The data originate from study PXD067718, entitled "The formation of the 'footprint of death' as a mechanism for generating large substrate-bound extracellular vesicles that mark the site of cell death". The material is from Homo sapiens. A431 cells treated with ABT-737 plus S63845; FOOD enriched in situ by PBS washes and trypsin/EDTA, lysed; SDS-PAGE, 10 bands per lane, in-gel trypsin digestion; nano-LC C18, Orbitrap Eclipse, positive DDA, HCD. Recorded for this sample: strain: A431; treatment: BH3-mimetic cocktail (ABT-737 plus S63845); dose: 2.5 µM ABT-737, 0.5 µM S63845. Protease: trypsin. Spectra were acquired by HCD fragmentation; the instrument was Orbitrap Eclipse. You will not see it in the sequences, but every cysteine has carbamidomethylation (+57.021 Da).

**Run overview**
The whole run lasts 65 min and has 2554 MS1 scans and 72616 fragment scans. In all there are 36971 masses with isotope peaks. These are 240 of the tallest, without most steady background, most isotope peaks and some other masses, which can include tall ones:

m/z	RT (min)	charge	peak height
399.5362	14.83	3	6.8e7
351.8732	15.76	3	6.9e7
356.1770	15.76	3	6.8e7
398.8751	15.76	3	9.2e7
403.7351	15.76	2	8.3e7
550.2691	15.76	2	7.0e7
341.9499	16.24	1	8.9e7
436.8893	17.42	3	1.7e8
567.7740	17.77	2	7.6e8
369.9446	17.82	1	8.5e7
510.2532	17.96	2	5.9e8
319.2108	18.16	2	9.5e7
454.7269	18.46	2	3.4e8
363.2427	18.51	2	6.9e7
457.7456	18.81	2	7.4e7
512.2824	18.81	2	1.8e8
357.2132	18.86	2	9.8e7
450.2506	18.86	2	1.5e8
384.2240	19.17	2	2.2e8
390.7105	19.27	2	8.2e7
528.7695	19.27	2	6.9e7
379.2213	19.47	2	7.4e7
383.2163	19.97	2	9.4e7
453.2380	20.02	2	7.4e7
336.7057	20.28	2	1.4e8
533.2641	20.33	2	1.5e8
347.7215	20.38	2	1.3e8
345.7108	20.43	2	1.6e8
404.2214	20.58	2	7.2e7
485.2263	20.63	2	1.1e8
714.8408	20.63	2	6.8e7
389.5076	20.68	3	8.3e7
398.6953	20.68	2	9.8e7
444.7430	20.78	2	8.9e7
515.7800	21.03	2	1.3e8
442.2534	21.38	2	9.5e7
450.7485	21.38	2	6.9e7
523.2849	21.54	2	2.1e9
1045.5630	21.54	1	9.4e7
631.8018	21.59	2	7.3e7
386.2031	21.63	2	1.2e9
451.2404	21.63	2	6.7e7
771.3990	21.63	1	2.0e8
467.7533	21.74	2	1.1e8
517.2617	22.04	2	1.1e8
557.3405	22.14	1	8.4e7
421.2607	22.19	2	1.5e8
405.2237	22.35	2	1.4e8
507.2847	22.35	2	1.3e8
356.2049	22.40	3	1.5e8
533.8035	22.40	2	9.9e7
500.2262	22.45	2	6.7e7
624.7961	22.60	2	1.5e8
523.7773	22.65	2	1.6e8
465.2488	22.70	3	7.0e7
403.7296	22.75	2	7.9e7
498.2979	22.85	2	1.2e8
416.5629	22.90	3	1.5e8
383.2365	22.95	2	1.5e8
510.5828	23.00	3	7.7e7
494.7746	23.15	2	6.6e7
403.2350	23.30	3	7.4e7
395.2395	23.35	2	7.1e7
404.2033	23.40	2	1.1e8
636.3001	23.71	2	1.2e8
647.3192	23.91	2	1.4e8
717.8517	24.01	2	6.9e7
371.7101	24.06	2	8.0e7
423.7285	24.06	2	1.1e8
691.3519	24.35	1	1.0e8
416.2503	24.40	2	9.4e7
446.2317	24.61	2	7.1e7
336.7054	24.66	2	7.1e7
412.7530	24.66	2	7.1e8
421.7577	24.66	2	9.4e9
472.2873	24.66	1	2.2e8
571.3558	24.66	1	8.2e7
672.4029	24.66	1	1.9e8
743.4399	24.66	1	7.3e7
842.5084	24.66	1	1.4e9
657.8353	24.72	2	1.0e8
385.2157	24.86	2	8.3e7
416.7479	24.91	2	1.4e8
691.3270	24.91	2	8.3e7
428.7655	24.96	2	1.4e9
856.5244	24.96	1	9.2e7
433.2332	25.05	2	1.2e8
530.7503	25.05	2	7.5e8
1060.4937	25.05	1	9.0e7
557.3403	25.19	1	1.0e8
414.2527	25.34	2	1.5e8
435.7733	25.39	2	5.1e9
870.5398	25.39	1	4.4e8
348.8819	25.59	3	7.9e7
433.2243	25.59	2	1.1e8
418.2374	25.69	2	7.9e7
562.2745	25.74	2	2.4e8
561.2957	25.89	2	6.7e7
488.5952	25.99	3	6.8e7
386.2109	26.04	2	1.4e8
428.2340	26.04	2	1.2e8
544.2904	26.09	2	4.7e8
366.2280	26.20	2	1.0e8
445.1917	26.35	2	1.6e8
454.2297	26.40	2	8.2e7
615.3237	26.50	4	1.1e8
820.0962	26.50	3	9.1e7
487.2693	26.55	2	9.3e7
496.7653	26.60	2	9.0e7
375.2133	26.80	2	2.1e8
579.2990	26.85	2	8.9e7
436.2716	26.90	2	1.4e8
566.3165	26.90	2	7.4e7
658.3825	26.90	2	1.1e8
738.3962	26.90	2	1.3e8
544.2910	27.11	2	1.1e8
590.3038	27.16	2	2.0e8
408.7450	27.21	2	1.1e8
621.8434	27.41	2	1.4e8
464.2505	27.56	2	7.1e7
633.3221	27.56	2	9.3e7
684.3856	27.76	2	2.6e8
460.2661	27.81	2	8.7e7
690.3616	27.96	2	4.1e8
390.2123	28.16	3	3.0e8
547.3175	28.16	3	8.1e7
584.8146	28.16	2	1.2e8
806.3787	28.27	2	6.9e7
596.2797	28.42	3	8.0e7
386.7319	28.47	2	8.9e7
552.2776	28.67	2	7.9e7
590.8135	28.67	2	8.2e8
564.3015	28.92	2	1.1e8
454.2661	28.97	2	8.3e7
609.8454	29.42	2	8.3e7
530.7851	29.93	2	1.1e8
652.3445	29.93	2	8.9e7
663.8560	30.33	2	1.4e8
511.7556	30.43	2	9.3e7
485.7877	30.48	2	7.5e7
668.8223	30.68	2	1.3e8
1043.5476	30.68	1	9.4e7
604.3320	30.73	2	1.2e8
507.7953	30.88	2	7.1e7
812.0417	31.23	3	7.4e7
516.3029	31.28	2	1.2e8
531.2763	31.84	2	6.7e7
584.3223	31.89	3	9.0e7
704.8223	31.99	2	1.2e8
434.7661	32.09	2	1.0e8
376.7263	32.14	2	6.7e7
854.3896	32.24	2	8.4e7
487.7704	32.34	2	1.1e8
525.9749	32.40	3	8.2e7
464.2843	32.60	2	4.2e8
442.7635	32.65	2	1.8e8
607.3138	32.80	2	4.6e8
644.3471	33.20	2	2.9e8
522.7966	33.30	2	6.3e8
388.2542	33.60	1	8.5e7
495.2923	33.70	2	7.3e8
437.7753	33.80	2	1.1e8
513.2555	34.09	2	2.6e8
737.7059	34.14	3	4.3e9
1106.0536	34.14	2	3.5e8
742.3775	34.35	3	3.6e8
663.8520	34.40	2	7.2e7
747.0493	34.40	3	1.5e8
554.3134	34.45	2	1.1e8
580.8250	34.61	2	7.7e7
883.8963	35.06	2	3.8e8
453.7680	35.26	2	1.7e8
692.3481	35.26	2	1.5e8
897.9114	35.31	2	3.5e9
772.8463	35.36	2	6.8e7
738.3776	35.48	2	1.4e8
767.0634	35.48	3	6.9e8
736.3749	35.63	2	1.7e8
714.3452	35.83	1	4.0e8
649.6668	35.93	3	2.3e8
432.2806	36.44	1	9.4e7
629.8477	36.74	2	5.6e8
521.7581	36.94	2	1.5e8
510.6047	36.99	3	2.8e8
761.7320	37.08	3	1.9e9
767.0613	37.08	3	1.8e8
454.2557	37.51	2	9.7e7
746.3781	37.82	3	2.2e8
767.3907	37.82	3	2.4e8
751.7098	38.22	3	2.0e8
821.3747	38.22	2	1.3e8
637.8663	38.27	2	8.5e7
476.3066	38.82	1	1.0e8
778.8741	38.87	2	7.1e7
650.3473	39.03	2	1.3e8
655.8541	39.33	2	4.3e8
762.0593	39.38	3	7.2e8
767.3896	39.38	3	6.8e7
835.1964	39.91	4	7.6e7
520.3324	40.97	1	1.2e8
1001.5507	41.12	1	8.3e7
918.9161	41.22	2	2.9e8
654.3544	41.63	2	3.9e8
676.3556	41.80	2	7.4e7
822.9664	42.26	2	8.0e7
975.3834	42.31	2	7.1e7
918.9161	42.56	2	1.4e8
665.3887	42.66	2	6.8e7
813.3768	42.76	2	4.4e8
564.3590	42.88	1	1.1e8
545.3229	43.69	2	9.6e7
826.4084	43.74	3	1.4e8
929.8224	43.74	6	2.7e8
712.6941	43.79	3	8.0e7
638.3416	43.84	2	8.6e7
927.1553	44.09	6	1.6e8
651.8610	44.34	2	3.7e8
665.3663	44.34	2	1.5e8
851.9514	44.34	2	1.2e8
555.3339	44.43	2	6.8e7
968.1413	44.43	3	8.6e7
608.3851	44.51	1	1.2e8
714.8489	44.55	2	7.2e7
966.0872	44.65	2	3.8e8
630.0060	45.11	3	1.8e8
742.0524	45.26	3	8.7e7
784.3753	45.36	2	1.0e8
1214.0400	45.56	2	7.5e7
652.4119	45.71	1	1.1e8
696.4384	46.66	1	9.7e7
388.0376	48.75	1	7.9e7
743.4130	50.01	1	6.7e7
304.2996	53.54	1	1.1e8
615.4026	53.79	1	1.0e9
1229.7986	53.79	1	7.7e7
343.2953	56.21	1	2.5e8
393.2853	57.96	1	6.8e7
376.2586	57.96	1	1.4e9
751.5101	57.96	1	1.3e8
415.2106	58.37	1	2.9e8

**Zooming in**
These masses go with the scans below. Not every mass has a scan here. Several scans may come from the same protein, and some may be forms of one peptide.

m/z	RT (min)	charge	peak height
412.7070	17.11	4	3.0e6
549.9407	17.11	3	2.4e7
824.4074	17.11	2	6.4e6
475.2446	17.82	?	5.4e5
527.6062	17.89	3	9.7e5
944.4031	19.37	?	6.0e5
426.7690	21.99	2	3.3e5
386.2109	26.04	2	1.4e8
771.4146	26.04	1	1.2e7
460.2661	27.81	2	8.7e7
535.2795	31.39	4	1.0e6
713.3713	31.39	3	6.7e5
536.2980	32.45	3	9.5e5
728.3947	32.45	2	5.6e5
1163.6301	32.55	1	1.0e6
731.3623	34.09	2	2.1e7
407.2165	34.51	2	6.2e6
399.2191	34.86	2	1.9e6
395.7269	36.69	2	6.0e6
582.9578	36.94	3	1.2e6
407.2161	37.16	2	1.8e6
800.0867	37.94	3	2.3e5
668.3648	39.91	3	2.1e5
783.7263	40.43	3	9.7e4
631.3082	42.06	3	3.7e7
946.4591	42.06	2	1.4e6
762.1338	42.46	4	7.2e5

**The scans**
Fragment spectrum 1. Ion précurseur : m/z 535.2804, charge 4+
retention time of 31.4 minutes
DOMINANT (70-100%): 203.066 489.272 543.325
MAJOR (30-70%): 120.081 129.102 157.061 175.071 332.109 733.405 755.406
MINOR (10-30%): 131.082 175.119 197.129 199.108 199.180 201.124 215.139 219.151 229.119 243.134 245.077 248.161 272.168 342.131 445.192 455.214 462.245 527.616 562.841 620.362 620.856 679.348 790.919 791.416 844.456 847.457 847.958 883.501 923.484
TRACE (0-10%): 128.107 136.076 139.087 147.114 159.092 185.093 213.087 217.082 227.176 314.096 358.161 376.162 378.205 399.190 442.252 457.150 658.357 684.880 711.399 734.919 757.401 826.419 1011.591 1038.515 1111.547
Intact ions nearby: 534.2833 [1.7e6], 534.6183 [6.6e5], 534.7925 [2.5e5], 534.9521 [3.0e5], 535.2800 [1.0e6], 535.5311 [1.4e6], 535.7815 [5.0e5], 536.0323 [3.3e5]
Peak labels: 175.119 (y1 +R) | 543.325 (y5) | 272.168 (y5++) | 658.357 (y6 +D) | 755.406 (y7 +P) | 378.205 (y7++) | 883.501 (y8 +K) | 442.252 (y8++) | 1011.591 (y9 +K) | 562.841 (y10++ +L) | 620.362 (y11++ +D) | 684.880 (y12++ +E) | 733.405 (y13++ +P) | 489.272 (y13+++) | 790.919 (y14++ +D) | 527.616 (y14+++) | 847.457 (y15++ +L) | 203.066 (b2 +SD) | 332.109 (b3 +E) | 445.192 (b4 +L) | 314.096 (b3-H2O) | 175.071 (a2) | 185.093 (internal DP-CO) | 199.180 (internal LL-CO) | 201.124 (internal SL) | 213.087 (internal DP) | 215.139 (internal EL-CO) | 217.082 (internal DE-CO) | 227.176 (internal LL) | 229.119 (internal LD) | 243.134 (internal EL) | 245.077 (internal DE) | 342.131 (internal DPE) | 358.161 (internal DEL) | 455.214 (internal LDPE) | 791.416 (y14++ M+1) | 847.958 (y15++ M+1)
Best candidate: SDELLDPEDLKKPDPASLR 99%
From: Anamorsin (CIAPIN1, Q6FI81)

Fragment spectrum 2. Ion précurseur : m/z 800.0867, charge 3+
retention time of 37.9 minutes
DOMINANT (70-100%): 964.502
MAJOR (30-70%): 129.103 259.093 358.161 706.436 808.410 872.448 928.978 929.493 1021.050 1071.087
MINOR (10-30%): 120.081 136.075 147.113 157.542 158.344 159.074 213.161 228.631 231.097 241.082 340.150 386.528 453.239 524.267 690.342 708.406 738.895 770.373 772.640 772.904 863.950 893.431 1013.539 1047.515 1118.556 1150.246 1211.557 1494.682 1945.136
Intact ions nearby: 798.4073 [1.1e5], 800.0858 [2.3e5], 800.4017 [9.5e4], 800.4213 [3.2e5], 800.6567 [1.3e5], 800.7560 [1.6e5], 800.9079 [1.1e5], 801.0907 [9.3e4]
Peak labels: 147.113 (y1 +K) | 772.904 (y13++) | 808.410 (y14++ +A) | 872.448 (y15++ +Q) | 928.978 (y16++ +L) | 964.502 (y17++ +A) | 1021.050 (y18++ +L) | 259.093 (b2 +EE) | 358.161 (b3 +V) | 129.103 (y1-H2O) | 863.950 (y15-NH3++) | 241.082 (b2-H2O) | 340.150 (b3-H2O) | 453.239 (b4-H2O) | 524.267 (b5-H2O) | 231.097 (a2) | 213.161 (internal VL)
Best candidate: EEVLALQAEVAQREEELNSLK 90%
From: Adenylyltransferase and sulfurtransferase MOCS3 (MOCS3, O95396)

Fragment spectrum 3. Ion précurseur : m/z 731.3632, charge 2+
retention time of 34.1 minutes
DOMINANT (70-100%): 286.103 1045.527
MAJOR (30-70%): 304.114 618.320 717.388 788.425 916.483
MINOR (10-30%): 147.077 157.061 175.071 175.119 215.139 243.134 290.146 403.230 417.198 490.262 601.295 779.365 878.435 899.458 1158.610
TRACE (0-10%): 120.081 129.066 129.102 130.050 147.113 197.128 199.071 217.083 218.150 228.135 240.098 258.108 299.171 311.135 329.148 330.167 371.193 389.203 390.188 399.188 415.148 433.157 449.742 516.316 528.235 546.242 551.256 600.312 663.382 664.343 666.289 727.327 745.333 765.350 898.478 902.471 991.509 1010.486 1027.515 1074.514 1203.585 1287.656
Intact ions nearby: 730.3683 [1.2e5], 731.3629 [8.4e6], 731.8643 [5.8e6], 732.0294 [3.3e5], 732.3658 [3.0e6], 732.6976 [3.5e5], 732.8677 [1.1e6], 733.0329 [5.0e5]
Peak labels: 175.119 (y1 +R) | 290.146 (y2 +D) | 403.230 (y3 +L) | 490.262 (y4 +S) | 618.320 (y5 +Q) | 717.388 (y6 +V) | 788.425 (y7 +A) | 916.483 (y8 +Q) | 1045.527 (y9 +E) | 1158.610 (y10 +I) | 1287.656 (y11 +E) | 175.071 (b2 +SS) | 304.114 (b3 +E) | 417.198 (b4 +I) | 546.242 (b5 +E) | 745.333 (b7 +QA) | 600.312 (y5-H2O) | 601.295 (y5-NH3) | 898.478 (y8-H2O) | 899.458 (y8-NH3) | 449.742 (y8-H2O++) | 1027.515 (y9-H2O) | 157.061 (b2-H2O) | 286.103 (b3-H2O) | 399.188 (b4-H2O) | 528.235 (b5-H2O) | 727.327 (b7-H2O) | 147.077 (a2) | 389.203 (a4) | 199.071 (internal SE-H2O) | 215.139 (internal EI-CO) | 217.083 (internal SE) | 228.135 (internal VQ) | 240.098 (internal EQ-H2O) | 243.134 (internal EI) | 258.108 (internal EQ) | 299.171 (internal QAV) | 311.135 (internal EQA-H2O) | 329.148 (internal EQA) | 330.167 (internal SEI) | 371.193 (internal IEQ)
Best candidate: SSEIEQAVQSLDR 99%
From: Actin-related protein 2/3 complex subunit 5-like protein (ARPC5L, Q9BPX5)

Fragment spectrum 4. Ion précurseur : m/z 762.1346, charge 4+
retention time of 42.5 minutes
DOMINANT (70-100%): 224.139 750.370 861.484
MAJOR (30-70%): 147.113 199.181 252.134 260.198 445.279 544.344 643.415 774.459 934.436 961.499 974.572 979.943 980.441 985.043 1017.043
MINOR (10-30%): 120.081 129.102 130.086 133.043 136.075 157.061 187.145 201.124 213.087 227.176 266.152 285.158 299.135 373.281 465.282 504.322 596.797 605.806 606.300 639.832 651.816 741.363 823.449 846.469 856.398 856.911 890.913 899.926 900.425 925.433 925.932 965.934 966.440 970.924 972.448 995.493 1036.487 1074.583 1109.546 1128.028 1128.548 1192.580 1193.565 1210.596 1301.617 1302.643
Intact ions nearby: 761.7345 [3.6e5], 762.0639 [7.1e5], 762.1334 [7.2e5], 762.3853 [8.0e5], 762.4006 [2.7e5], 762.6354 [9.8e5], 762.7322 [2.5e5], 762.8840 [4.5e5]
Peak labels: no assignments
Best candidate: unknown

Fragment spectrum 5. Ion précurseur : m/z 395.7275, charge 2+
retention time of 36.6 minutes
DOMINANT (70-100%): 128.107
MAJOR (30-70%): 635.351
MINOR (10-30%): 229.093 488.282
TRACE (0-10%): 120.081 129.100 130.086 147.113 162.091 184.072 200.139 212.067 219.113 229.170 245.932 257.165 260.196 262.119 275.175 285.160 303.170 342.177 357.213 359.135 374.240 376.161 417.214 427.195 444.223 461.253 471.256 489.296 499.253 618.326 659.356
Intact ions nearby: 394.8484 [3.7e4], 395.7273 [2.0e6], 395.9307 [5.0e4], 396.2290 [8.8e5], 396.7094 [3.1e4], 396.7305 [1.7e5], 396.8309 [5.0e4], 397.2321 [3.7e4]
Peak labels: 147.113 (y1 +K) | 260.196 (y2 +I) | 488.282 (y4 +MP) | 303.170 (b3 +KSS) | 130.086 (y1-NH3) | 471.256 (y4-NH3) | 285.160 (b3-H2O) | 275.175 (a3)
Best candidate: KSSMPIK 85%
From: Zinc finger protein basonuclin-1 (BNC1, Q01954)

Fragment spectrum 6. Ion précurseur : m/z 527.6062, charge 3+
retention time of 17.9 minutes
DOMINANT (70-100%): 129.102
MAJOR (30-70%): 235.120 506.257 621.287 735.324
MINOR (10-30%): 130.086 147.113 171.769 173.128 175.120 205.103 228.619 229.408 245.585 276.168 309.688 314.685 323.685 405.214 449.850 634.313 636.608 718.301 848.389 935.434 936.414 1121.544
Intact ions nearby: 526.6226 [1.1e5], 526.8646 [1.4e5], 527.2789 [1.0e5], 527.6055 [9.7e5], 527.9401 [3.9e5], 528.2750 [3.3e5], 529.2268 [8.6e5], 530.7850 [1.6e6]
Peak labels: 175.120 (y1 +R) | 276.168 (y2 +T) | 405.214 (y3 +E) | 506.257 (y4 +T) | 621.287 (y5 +D) | 735.324 (y6 +N) | 935.434 (y8 +SL) | 1121.544 (y10 +SV) | 323.685 (b6++) | 718.301 (y6-NH3) | 314.685 (b6-H2O++) | 235.120 (internal PH)
Best candidate: PKPHSVSLNDTETR 98%
From: Vesicle-associated membrane protein-associated protein A (VAPA, Q9P0L0)

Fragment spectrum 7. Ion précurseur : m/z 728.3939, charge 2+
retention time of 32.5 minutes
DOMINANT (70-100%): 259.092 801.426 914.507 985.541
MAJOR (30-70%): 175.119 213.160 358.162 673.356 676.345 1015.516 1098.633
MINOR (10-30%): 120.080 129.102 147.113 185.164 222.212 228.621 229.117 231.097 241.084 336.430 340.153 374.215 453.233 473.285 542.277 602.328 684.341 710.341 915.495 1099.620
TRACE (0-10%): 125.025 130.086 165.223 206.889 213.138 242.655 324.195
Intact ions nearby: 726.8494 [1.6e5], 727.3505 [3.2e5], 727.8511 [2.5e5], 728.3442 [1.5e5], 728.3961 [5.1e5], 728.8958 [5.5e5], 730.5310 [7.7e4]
Peak labels: 175.119 (y1 +R) | 374.215 (y3 +AQ) | 473.285 (y4 +V) | 602.328 (y5 +E) | 673.356 (y6 +A) | 801.426 (y7 +Q) | 914.507 (y8 +L) | 985.541 (y9 +A) | 1098.633 (y10 +L) | 259.092 (b2 +EE) | 358.162 (b3 +V) | 542.277 (b5 +LA) | 241.084 (b2-H2O) | 340.153 (b3-H2O) | 453.233 (b4-H2O) | 231.097 (a2) | 185.164 (internal VL-CO) | 213.160 (internal VL) | 229.117 (internal EV)
Best candidate: EEVLALQAEVAQR 99%
From: Adenylyltransferase and sulfurtransferase MOCS3 (MOCS3, O95396)

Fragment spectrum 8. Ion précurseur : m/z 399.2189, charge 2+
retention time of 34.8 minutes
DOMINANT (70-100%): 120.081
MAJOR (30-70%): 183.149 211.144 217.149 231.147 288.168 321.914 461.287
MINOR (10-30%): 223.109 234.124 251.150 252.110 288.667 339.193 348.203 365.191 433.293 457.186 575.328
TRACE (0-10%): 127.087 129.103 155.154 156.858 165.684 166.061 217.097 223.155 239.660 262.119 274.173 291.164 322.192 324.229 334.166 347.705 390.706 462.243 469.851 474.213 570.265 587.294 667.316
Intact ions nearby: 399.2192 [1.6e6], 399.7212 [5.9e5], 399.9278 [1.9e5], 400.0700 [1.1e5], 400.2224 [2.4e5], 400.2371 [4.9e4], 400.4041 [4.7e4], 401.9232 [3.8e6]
Peak labels: 223.109 (y2 +FG) | 474.213 (y4 +HN) | 587.294 (y5 +L) | 211.144 (b2 +(+26)-LA) | 324.229 (b3 +L) | 461.287 (b4 +H) | 231.147 (b4++) | 575.328 (b5 +N) | 288.168 (b5++) | 457.186 (y4-NH3) | 570.265 (y5-NH3) | 183.149 (a2) | 433.293 (a4) | 390.706 (prec-NH3++) | 223.155 (internal LH-CO) | 234.124 (internal NF-CO) | 251.150 (internal LH) | 252.110 (internal HN) | 262.119 (internal NF) | 365.191 (internal LHN) | 120.081 (imm(F))
Best candidate: (+26)-LALHNFG 85%
From: Nuclear transport factor 2 (NUTF2, P61970)

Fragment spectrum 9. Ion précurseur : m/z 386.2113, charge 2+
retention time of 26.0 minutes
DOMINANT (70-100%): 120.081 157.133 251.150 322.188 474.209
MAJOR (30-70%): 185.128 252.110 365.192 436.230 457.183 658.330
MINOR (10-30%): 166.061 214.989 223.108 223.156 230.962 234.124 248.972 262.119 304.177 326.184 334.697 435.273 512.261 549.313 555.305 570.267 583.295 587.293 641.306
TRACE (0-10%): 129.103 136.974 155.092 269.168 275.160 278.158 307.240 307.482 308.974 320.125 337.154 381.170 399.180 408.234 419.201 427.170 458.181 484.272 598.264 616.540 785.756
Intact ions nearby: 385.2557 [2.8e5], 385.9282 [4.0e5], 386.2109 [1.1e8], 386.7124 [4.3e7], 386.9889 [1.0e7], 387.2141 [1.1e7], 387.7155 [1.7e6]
Compared with scan 8, the neutral mass is about 26.02 Da lighter. Recurring here: scan 8's y2, y4 and y5. Moved by the same mass, divided by the ion's charge: scan 8's b2 to 185.128, b4 to 435.273, b5 to 549.313, b5++ to 275.160.
Peak labels: 223.108 (y2 +FG) | 337.154 (y3 +N) | 474.209 (y4 +H) | 587.293 (y5 +L) | 658.330 (y6 +A) | 185.128 (b2 +LA) | 435.273 (b4 +LH) | 549.313 (b5 +N) | 275.160 (b5++) | 320.125 (y3-NH3) | 457.183 (y4-NH3) | 570.267 (y5-NH3) | 641.306 (y6-NH3) | 157.133 (a2) | 223.156 (internal LH-CO) | 234.124 (internal NF-CO) | 251.150 (internal LH) | 252.110 (internal HN) | 262.119 (internal NF) | 322.188 (internal ALH) | 365.192 (internal LHN) | 399.180 (internal HNF) | 436.230 (internal ALHN) | 512.261 (internal LHNF) | 120.081 (imm(F))
Best candidate: LALHNFG 99%
From: Nuclear transport factor 2 (NUTF2, P61970)

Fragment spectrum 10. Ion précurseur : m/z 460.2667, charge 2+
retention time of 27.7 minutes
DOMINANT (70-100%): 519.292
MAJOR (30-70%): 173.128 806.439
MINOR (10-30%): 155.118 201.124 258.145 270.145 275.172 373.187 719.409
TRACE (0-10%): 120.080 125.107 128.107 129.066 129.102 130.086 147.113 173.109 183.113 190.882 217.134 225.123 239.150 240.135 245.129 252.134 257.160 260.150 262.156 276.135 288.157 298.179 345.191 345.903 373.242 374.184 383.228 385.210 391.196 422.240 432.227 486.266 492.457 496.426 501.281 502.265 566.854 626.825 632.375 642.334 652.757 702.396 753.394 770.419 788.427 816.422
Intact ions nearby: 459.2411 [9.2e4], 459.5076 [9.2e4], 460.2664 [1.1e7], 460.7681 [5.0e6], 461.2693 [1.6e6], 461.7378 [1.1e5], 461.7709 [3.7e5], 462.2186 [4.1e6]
Peak labels: 147.113 (y1 +K) | 275.172 (y2 +Q) | 422.240 (y3 +F) | 519.292 (y4 +P) | 260.150 (y4++) | 632.375 (y5 +L) | 719.409 (y6 +S) | 806.439 (y7 +S) | 201.124 (b2 +LS) | 288.157 (b3 +S) | 129.102 (y1-H2O) | 130.086 (y1-NH3) | 257.160 (y2-H2O) | 258.145 (y2-NH3) | 501.281 (y4-H2O) | 502.265 (y4-NH3) | 788.427 (y7-H2O) | 183.113 (b2-H2O) | 270.145 (b3-H2O) | 383.228 (b4-H2O) | 173.128 (a2) | 217.134 (internal PF-CO) | 245.129 (internal PF) | 276.135 (internal FQ) | 298.179 (internal SLP) | 373.187 (internal PFQ) | 385.210 (internal SSLP) | 120.080 (imm(F))
Best candidate: LSSLPFQK 99%
From: Nuclear transport factor 2 (NUTF2, P61970)

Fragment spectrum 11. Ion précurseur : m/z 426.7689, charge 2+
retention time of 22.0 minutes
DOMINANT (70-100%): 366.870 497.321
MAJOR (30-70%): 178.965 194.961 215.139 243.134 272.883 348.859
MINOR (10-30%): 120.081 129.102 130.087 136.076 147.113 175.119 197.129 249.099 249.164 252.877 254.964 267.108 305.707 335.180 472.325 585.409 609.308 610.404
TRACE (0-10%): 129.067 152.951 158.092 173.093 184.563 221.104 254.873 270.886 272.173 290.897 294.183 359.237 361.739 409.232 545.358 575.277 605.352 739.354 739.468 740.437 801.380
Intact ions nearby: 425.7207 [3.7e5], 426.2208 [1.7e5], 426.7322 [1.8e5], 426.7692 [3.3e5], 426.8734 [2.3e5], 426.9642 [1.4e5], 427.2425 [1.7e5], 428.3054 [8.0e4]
Peak labels: 175.119 (y1 +R) | 272.173 (y2 +P) | 497.321 (y4 +PK) | 249.164 (y4++) | 610.404 (y5 +I) | 305.707 (y5++) | 243.134 (b2 +LE) | 158.092 (y1-NH3) | 215.139 (a2)
Best candidate: LEIPKPR 75%
From: AN1-type zinc finger protein 1 (ZFAND1, Q8TCF1), if the peptide is right

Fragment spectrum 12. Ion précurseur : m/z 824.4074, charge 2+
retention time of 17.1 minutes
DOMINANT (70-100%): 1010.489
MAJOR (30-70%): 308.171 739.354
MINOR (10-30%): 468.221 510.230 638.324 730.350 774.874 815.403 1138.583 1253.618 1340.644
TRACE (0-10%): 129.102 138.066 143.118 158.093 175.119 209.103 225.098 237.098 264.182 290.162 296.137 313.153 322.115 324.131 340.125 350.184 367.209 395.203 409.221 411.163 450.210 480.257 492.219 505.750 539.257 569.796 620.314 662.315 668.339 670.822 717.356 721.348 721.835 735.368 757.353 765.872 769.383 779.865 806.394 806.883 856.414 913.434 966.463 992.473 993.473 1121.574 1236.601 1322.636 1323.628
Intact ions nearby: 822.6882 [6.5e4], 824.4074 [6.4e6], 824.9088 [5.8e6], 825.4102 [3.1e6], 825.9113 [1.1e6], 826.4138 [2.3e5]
Peak labels: 175.119 (y1 +R) | 409.221 (y3 +SF) | 480.257 (y4 +A) | 668.339 (y6 +ST) | 769.383 (y7 +T) | 856.414 (y8 +S) | 913.434 (y9 +G) | 1010.489 (y10 +P) | 505.750 (y10++) | 1138.583 (y11 +K) | 569.796 (y11++) | 1253.618 (y12 +D) | 1340.644 (y13 +S) | 670.822 (y13++) | 739.354 (y14++ +H) | 774.874 (y15++ +A) | 308.171 (b3 +VAH) | 395.203 (b4 +S) | 510.230 (b5 +D) | 638.324 (b6 +K) | 158.093 (y1-NH3) | 992.473 (y10-H2O) | 993.473 (y10-NH3) | 1322.636 (y13-H2O) | 1323.628 (y13-NH3) | 662.315 (y13-NH3++) | 730.350 (y14-H2O++) | 765.872 (y15-H2O++) | 290.162 (b3-H2O) | 492.219 (b5-H2O) | 143.118 (a2) | 367.209 (a4) | 815.403 (prec-H2O++) | 209.103 (internal AH) | 225.098 (internal HS) | 296.137 (internal AHS) | 322.115 (internal HSD-H2O) | 340.125 (internal HSD) | 411.163 (internal AHSD) | 468.221 (internal HSDK)
Best candidate: VAHSDKPGSTSTASFR 99%
From: Vesicle-associated membrane protein-associated protein A (VAPA, Q9P0L0)

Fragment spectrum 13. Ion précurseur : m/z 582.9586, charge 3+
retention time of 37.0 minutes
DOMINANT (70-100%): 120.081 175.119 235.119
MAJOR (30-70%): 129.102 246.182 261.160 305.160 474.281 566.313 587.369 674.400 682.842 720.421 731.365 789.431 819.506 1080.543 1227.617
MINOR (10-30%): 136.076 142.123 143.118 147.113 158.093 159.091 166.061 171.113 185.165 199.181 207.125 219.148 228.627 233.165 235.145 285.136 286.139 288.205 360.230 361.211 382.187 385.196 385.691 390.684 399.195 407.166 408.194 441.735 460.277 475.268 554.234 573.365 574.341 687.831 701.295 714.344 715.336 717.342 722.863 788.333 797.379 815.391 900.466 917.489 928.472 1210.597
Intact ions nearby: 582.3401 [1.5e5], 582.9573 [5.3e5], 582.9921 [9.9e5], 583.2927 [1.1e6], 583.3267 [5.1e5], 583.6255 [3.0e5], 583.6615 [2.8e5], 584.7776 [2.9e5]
Peak labels: 175.119 (y1 +R) | 288.205 (y2 +L) | 474.281 (y3 +W) | 587.369 (y4 +L) | 674.400 (y5 +S) | 789.431 (y6 +D) | 917.489 (y7 +Q) | 1080.543 (y8 +Y) | 1227.617 (y9 +F) | 682.842 (y10++ +H) | 731.365 (y11++ +P) | 171.113 (b2 +LG) | 286.139 (b3 +D) | 158.093 (y1-NH3) | 900.466 (y7-NH3) | 1210.597 (y9-NH3) | 722.863 (y11-NH3++) | 143.118 (a2) | 207.125 (internal PH-CO) | 235.119 (internal PH) | 285.136 (internal HF) | 382.187 (internal PHF) | 407.166 (internal GDPH) | 788.333 (internal PHFYQD) | 120.081 (imm(F)) | 136.076 (imm(Y)) | 159.091 (imm(W))
Best candidate: LGDPHFYQDSLWLR 99%
From: Transmembrane protein 138 (TMEM138, Q9NPI0)

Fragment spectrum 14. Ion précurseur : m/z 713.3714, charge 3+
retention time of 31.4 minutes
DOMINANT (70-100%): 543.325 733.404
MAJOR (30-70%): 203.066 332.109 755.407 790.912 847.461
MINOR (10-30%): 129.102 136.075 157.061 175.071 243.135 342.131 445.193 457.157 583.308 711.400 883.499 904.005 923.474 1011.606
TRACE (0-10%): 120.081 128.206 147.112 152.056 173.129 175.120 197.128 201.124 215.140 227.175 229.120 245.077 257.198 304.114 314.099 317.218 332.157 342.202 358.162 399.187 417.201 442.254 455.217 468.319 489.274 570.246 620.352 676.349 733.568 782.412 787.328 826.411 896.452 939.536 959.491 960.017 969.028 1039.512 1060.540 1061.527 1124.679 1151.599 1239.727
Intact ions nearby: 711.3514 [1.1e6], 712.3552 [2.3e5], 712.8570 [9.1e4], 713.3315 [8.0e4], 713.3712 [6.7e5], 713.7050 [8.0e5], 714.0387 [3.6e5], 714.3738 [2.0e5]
The same neutral mass as scan 1, in a different charge state and at about the same time. The peaks in common include scan 1's y7, y8, y8++, y9, y11++, y13++, y14++ and y15++.
Peak labels: 175.120 (y1 +R) | 543.325 (y5) | 755.407 (y7 +PD) | 883.499 (y8 +K) | 442.254 (y8++) | 1011.606 (y9 +K) | 1124.679 (y10 +L) | 620.352 (y11++ +D) | 733.404 (y13++ +PE) | 790.912 (y14++ +D) | 847.461 (y15++ +L) | 904.005 (y16++ +L) | 203.066 (b2 +SD) | 332.109 (b3 +E) | 445.193 (b4 +L) | 782.412 (y14-NH3++) | 960.017 (y17-NH3++) | 314.099 (b3-H2O) | 175.071 (a2) | 304.114 (a3) | 417.201 (a4) | 173.129 (internal SL-CO) | 201.124 (internal SL) | 215.140 (internal EL-CO) | 227.175 (internal LL) | 229.120 (internal LD) | 243.135 (internal EL) | 245.077 (internal DE) | 257.198 (internal KK) | 342.131 (internal DPE) | 342.202 (internal LLD) | 358.162 (internal DEL) | 455.217 (internal LDPE) | 457.157 (internal DPED) | 583.308 (internal PEDLK) | 711.400 (internal PEDLKK)
Best candidate: SDELLDPEDLKKPDPASLR 99%
From: Anamorsin (CIAPIN1, Q6FI81)

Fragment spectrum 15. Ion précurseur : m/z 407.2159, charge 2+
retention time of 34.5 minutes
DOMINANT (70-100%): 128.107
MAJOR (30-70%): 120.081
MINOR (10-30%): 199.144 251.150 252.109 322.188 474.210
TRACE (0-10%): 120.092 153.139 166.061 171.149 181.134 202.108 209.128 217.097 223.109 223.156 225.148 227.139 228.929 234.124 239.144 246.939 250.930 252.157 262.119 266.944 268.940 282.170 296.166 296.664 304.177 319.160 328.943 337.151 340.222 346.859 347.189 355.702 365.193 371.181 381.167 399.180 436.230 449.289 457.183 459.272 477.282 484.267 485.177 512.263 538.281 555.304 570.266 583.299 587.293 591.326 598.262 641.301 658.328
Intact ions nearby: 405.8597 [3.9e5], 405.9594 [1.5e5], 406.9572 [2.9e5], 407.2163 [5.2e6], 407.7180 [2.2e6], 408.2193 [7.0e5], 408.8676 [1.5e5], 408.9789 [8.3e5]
Against scan 9, the neutral mass is about 42.01 Da heavier. The peaks in common include scan 9's y2, y3, y4, y5 and y6. Shifted by that mass, divided by the ion's charge: scan 9's b2 to 227.139, b4 to 477.282, b5 to 591.326, b5++ to 296.166.
Peak labels: 223.109 (y2 +FG) | 337.151 (y3 +N) | 474.210 (y4 +H) | 587.293 (y5 +L) | 658.328 (y6 +A) | 227.139 (b2 +(ac)-LA) | 340.222 (b3 +L) | 477.282 (b4 +H) | 239.144 (b4++) | 591.326 (b5 +N) | 296.166 (b5++) | 457.183 (y4-NH3) | 570.266 (y5-NH3) | 641.301 (y6-NH3) | 209.128 (b2-H2O) | 459.272 (b4-H2O) | 128.107 (a1) | 199.144 (a2) | 449.289 (a4) | 223.156 (internal LH-CO) | 234.124 (internal NF-CO) | 251.150 (internal LH) | 252.109 (internal HN) | 262.119 (internal NF) | 322.188 (internal ALH) | 365.193 (internal LHN) | 399.180 (internal HNF) | 436.230 (internal ALHN) | 512.263 (internal LHNF) | 120.081 (imm(F))
Best candidate: (ac)-LALHNFG 85%
From: Nuclear transport factor 2 (NUTF2, P61970)

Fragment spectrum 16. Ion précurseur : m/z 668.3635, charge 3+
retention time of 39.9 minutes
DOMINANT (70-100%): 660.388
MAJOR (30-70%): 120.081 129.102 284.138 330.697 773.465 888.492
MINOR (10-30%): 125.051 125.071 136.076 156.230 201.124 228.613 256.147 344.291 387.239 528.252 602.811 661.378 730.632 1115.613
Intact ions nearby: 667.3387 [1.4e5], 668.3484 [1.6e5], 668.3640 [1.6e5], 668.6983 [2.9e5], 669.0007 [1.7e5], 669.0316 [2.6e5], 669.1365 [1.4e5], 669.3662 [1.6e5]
Peak labels: 660.388 (y5) | 330.697 (y5++) | 773.465 (y6 +L) | 387.239 (y6++) | 888.492 (y7 +D) | 1115.613 (y9 +NL) | 256.147 (internal PW-CO) | 284.138 (internal PW) | 136.076 (imm(Y))
Best candidate: GAVPWYTINLDLPPYKR 90%
From: Acid ceramidase (ASAH1, Q13510)

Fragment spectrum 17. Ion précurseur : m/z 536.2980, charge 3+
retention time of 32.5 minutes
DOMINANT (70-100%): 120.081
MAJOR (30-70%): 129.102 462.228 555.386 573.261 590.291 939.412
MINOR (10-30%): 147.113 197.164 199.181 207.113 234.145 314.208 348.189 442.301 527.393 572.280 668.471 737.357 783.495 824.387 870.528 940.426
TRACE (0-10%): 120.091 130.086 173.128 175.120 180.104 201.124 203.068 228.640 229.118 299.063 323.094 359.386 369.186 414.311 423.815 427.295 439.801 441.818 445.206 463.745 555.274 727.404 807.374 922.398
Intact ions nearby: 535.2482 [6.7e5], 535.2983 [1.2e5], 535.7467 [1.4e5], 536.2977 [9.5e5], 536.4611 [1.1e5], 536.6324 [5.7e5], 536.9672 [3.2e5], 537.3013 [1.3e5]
Peak labels: 147.113 (y1 +K) | 234.145 (y2 +S) | 348.189 (y3 +N) | 462.228 (y4 +N) | 590.291 (y5 +Q) | 737.357 (y6 +F) | 369.186 (y6++) | 824.387 (y7 +S) | 939.412 (y8 +D) | 442.301 (b4) | 555.386 (b5 +L) | 668.471 (b6 +I) | 783.495 (b7 +D) | 870.528 (b8 +S) | 129.102 (y1-H2O) | 130.086 (y1-NH3) | 445.206 (y4-NH3) | 572.280 (y5-H2O) | 573.261 (y5-NH3) | 807.374 (y7-NH3) | 922.398 (y8-NH3) | 527.393 (a5) | 173.128 (internal LS-CO) | 201.124 (internal LS) | 203.068 (internal DS) | 229.118 (internal ID) | 314.208 (internal LSL) | 120.081 (imm(F))
Best candidate: KLSLLIDSFQNNSK 99%
From: Lipid droplet assembly factor 1 (LDAF1, Q96B96)

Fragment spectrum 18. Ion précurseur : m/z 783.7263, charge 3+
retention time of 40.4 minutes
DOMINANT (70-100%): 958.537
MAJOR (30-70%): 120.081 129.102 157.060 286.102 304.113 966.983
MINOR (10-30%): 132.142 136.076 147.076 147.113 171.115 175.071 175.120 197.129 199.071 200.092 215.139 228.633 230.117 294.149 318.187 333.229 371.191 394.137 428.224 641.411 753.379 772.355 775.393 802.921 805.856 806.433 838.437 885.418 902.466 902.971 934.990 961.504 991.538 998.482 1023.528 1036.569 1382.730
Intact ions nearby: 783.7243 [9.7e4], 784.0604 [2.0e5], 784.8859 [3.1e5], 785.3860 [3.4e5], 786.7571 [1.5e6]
Peak labels: 147.113 (y1 +K) | 294.149 (y2 +M(ox)) | 753.379 (y13++) | 802.921 (y14++ +V) | 838.437 (y15++ +A) | 902.466 (y16++ +Q) | 966.983 (y17++ +E) | 1023.528 (y18++ +I) | 175.071 (b2 +SS) | 304.113 (b3 +E) | 129.102 (y1-H2O) | 806.433 (y15-CH4SO++) | 934.990 (y17-CH4SO++) | 157.060 (b2-H2O) | 286.102 (b3-H2O) | 147.076 (a2) | 371.191 (internal IEQ) | 428.224 (internal RN(deam)GV) | 902.971 (y16++ M+1)
Best candidate: SSEIEQAVQSLDRN(deam)GVDLLM(ox)K 85%
From: Actin-related protein 2/3 complex subunit 5-like protein (ARPC5L, Q9BPX5)

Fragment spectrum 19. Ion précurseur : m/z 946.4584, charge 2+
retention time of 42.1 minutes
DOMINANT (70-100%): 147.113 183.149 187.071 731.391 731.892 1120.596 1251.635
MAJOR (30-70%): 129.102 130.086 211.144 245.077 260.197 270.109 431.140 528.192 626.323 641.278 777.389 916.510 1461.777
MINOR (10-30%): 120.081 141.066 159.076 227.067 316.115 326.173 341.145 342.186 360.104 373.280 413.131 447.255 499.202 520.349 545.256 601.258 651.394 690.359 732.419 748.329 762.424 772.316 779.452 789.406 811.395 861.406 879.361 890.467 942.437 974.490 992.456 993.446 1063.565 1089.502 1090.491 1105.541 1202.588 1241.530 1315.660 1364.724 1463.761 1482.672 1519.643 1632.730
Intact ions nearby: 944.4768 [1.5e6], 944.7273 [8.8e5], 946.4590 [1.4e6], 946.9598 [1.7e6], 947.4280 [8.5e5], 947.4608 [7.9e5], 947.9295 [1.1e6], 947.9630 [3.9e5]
Peak labels: 147.113 (y1 +K) | 260.197 (y2 +L) | 373.280 (y3 +L) | 520.349 (y4 +F) | 651.394 (y5 +M) | 779.452 (y6 +Q) | 916.510 (y7 +H) | 1063.565 (y8 +F) | 1120.596 (y9 +G) | 1251.635 (y10 +M) | 626.323 (y10++) | 1364.724 (y11 +I) | 1461.777 (y12 +P) | 731.391 (y12++) | 187.071 (b2 +AD) | 316.115 (b3 +E) | 431.140 (b4 +D) | 528.192 (b5 +P) | 641.278 (b6 +I) | 772.316 (b7 +M) | 1241.530 (b11) | 1519.643 (b13 +MF) | 1632.730 (b14 +L) | 129.102 (y1-H2O) | 130.086 (y1-NH3) | 762.424 (y6-NH3) | 413.131 (b4-H2O) | 159.076 (a2) | 183.149 (internal PI-CO) | 211.144 (internal PI) | 227.067 (internal DE-H2O) | 245.077 (internal DE) | 326.173 (internal DPI) | 342.186 (internal PIM) | 360.104 (internal DED) | 120.081 (imm(F)) | 731.892 (y12++ M+1)
Best candidate: ADEDPIMGFHQMFLLK 99%
From: Nuclear transport factor 2 (NUTF2, P61970)

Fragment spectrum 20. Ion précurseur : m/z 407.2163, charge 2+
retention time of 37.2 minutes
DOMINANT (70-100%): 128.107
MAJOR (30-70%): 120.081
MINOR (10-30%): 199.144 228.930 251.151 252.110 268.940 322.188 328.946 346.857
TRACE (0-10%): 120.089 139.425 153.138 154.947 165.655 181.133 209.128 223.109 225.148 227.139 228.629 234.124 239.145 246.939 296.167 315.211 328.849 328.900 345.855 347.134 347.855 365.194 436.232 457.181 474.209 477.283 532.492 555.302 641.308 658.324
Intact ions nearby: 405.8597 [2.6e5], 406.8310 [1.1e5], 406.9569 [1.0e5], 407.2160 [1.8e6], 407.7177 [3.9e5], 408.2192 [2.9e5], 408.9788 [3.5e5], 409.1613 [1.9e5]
The same precursor as scan 15, but 3 min later. The peaks in common include that scan's b2, b4, b4++, b5++, y2, y4 and y6.
Peak labels: 223.109 (y2 +FG) | 474.209 (y4 +HN) | 658.324 (y6 +AL) | 227.139 (b2 +(ac)-LA) | 477.283 (b4 +LH) | 239.145 (b4++) | 296.167 (b5++ +N) | 457.181 (y4-NH3) | 641.308 (y6-NH3) | 209.128 (b2-H2O) | 128.107 (a1) | 199.144 (a2) | 251.151 (internal LH) | 252.110 (internal HN) | 322.188 (internal ALH) | 365.194 (internal LHN) | 436.232 (internal ALHN) | 120.081 (imm(F))
Best candidate: (ac)-LALHNFG 90%
From: Nuclear transport factor 2 (NUTF2, P61970)

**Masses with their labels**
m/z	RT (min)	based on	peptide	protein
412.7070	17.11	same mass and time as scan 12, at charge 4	VAHSDKPGSTSTASFR	VAPA
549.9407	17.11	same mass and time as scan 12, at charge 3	VAHSDKPGSTSTASFR	VAPA
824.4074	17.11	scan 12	VAHSDKPGSTSTASFR	VAPA
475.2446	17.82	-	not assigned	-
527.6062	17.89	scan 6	PKPHSVSLNDTETR	VAPA
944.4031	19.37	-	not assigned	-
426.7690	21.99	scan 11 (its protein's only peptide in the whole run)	LEIPKPR (uncertain)	ZFAND1, if the peptide is right (rests on one peptide)
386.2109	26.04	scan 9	LALHNFG	NUTF2
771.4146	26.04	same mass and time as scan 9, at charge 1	LALHNFG	NUTF2
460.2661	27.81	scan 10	LSSLPFQK	NUTF2
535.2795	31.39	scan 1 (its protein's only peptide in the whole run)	SDELLDPEDLKKPDPASLR	CIAPIN1 (rests on one peptide)
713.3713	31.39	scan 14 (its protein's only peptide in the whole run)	SDELLDPEDLKKPDPASLR	CIAPIN1 (rests on one peptide)
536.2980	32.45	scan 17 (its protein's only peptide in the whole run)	KLSLLIDSFQNNSK	LDAF1 (rests on one peptide)
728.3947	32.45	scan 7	EEVLALQAEVAQR	MOCS3
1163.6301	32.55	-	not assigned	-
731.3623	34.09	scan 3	SSEIEQAVQSLDR	ARPC5L
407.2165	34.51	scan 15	(ac)-LALHNFG	NUTF2
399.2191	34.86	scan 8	(+26)-LALHNFG	NUTF2
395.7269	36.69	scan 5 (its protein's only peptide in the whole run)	KSSMPIK	BNC1 (rests on one peptide)
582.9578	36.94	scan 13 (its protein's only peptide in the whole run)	LGDPHFYQDSLWLR	TMEM138 (rests on one peptide)
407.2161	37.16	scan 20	(ac)-LALHNFG	NUTF2
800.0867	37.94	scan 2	EEVLALQAEVAQREEELNSLK	MOCS3
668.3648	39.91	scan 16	GAVPWYTINLDLPPYKR	ASAH1
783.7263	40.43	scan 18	SSEIEQAVQSLDRN(deam)GVDLLM(ox)K	ARPC5L
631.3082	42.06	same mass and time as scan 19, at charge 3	ADEDPIMGFHQMFLLK	NUTF2
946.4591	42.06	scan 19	ADEDPIMGFHQMFLLK	NUTF2
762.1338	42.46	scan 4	not assigned	-

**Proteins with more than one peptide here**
- Scans 2 and 7: 2 peptides of Adenylyltransferase and sulfurtransferase MOCS3 (MOCS3, O95396). These scans cover residues 5-25 of its 460 residues.
- Scans 3 and 18: 2 peptides of Actin-related protein 2/3 complex subunit 5-like protein (ARPC5L, Q9BPX5). These scans cover residues 90-110 of its 153 residues.
- Scans 6 and 12: 2 peptides of Vesicle-associated membrane protein-associated protein A (VAPA, Q9P0L0). These scans cover residues 160-173 and 206-221 of its 249 residues.
- Scans 8, 9, 10, 15, 19 and 20: 3 peptides of Nuclear transport factor 2 (NUTF2, P61970). These scans cover residues 56-63, 91-106 and 121-127 of its 127 residues.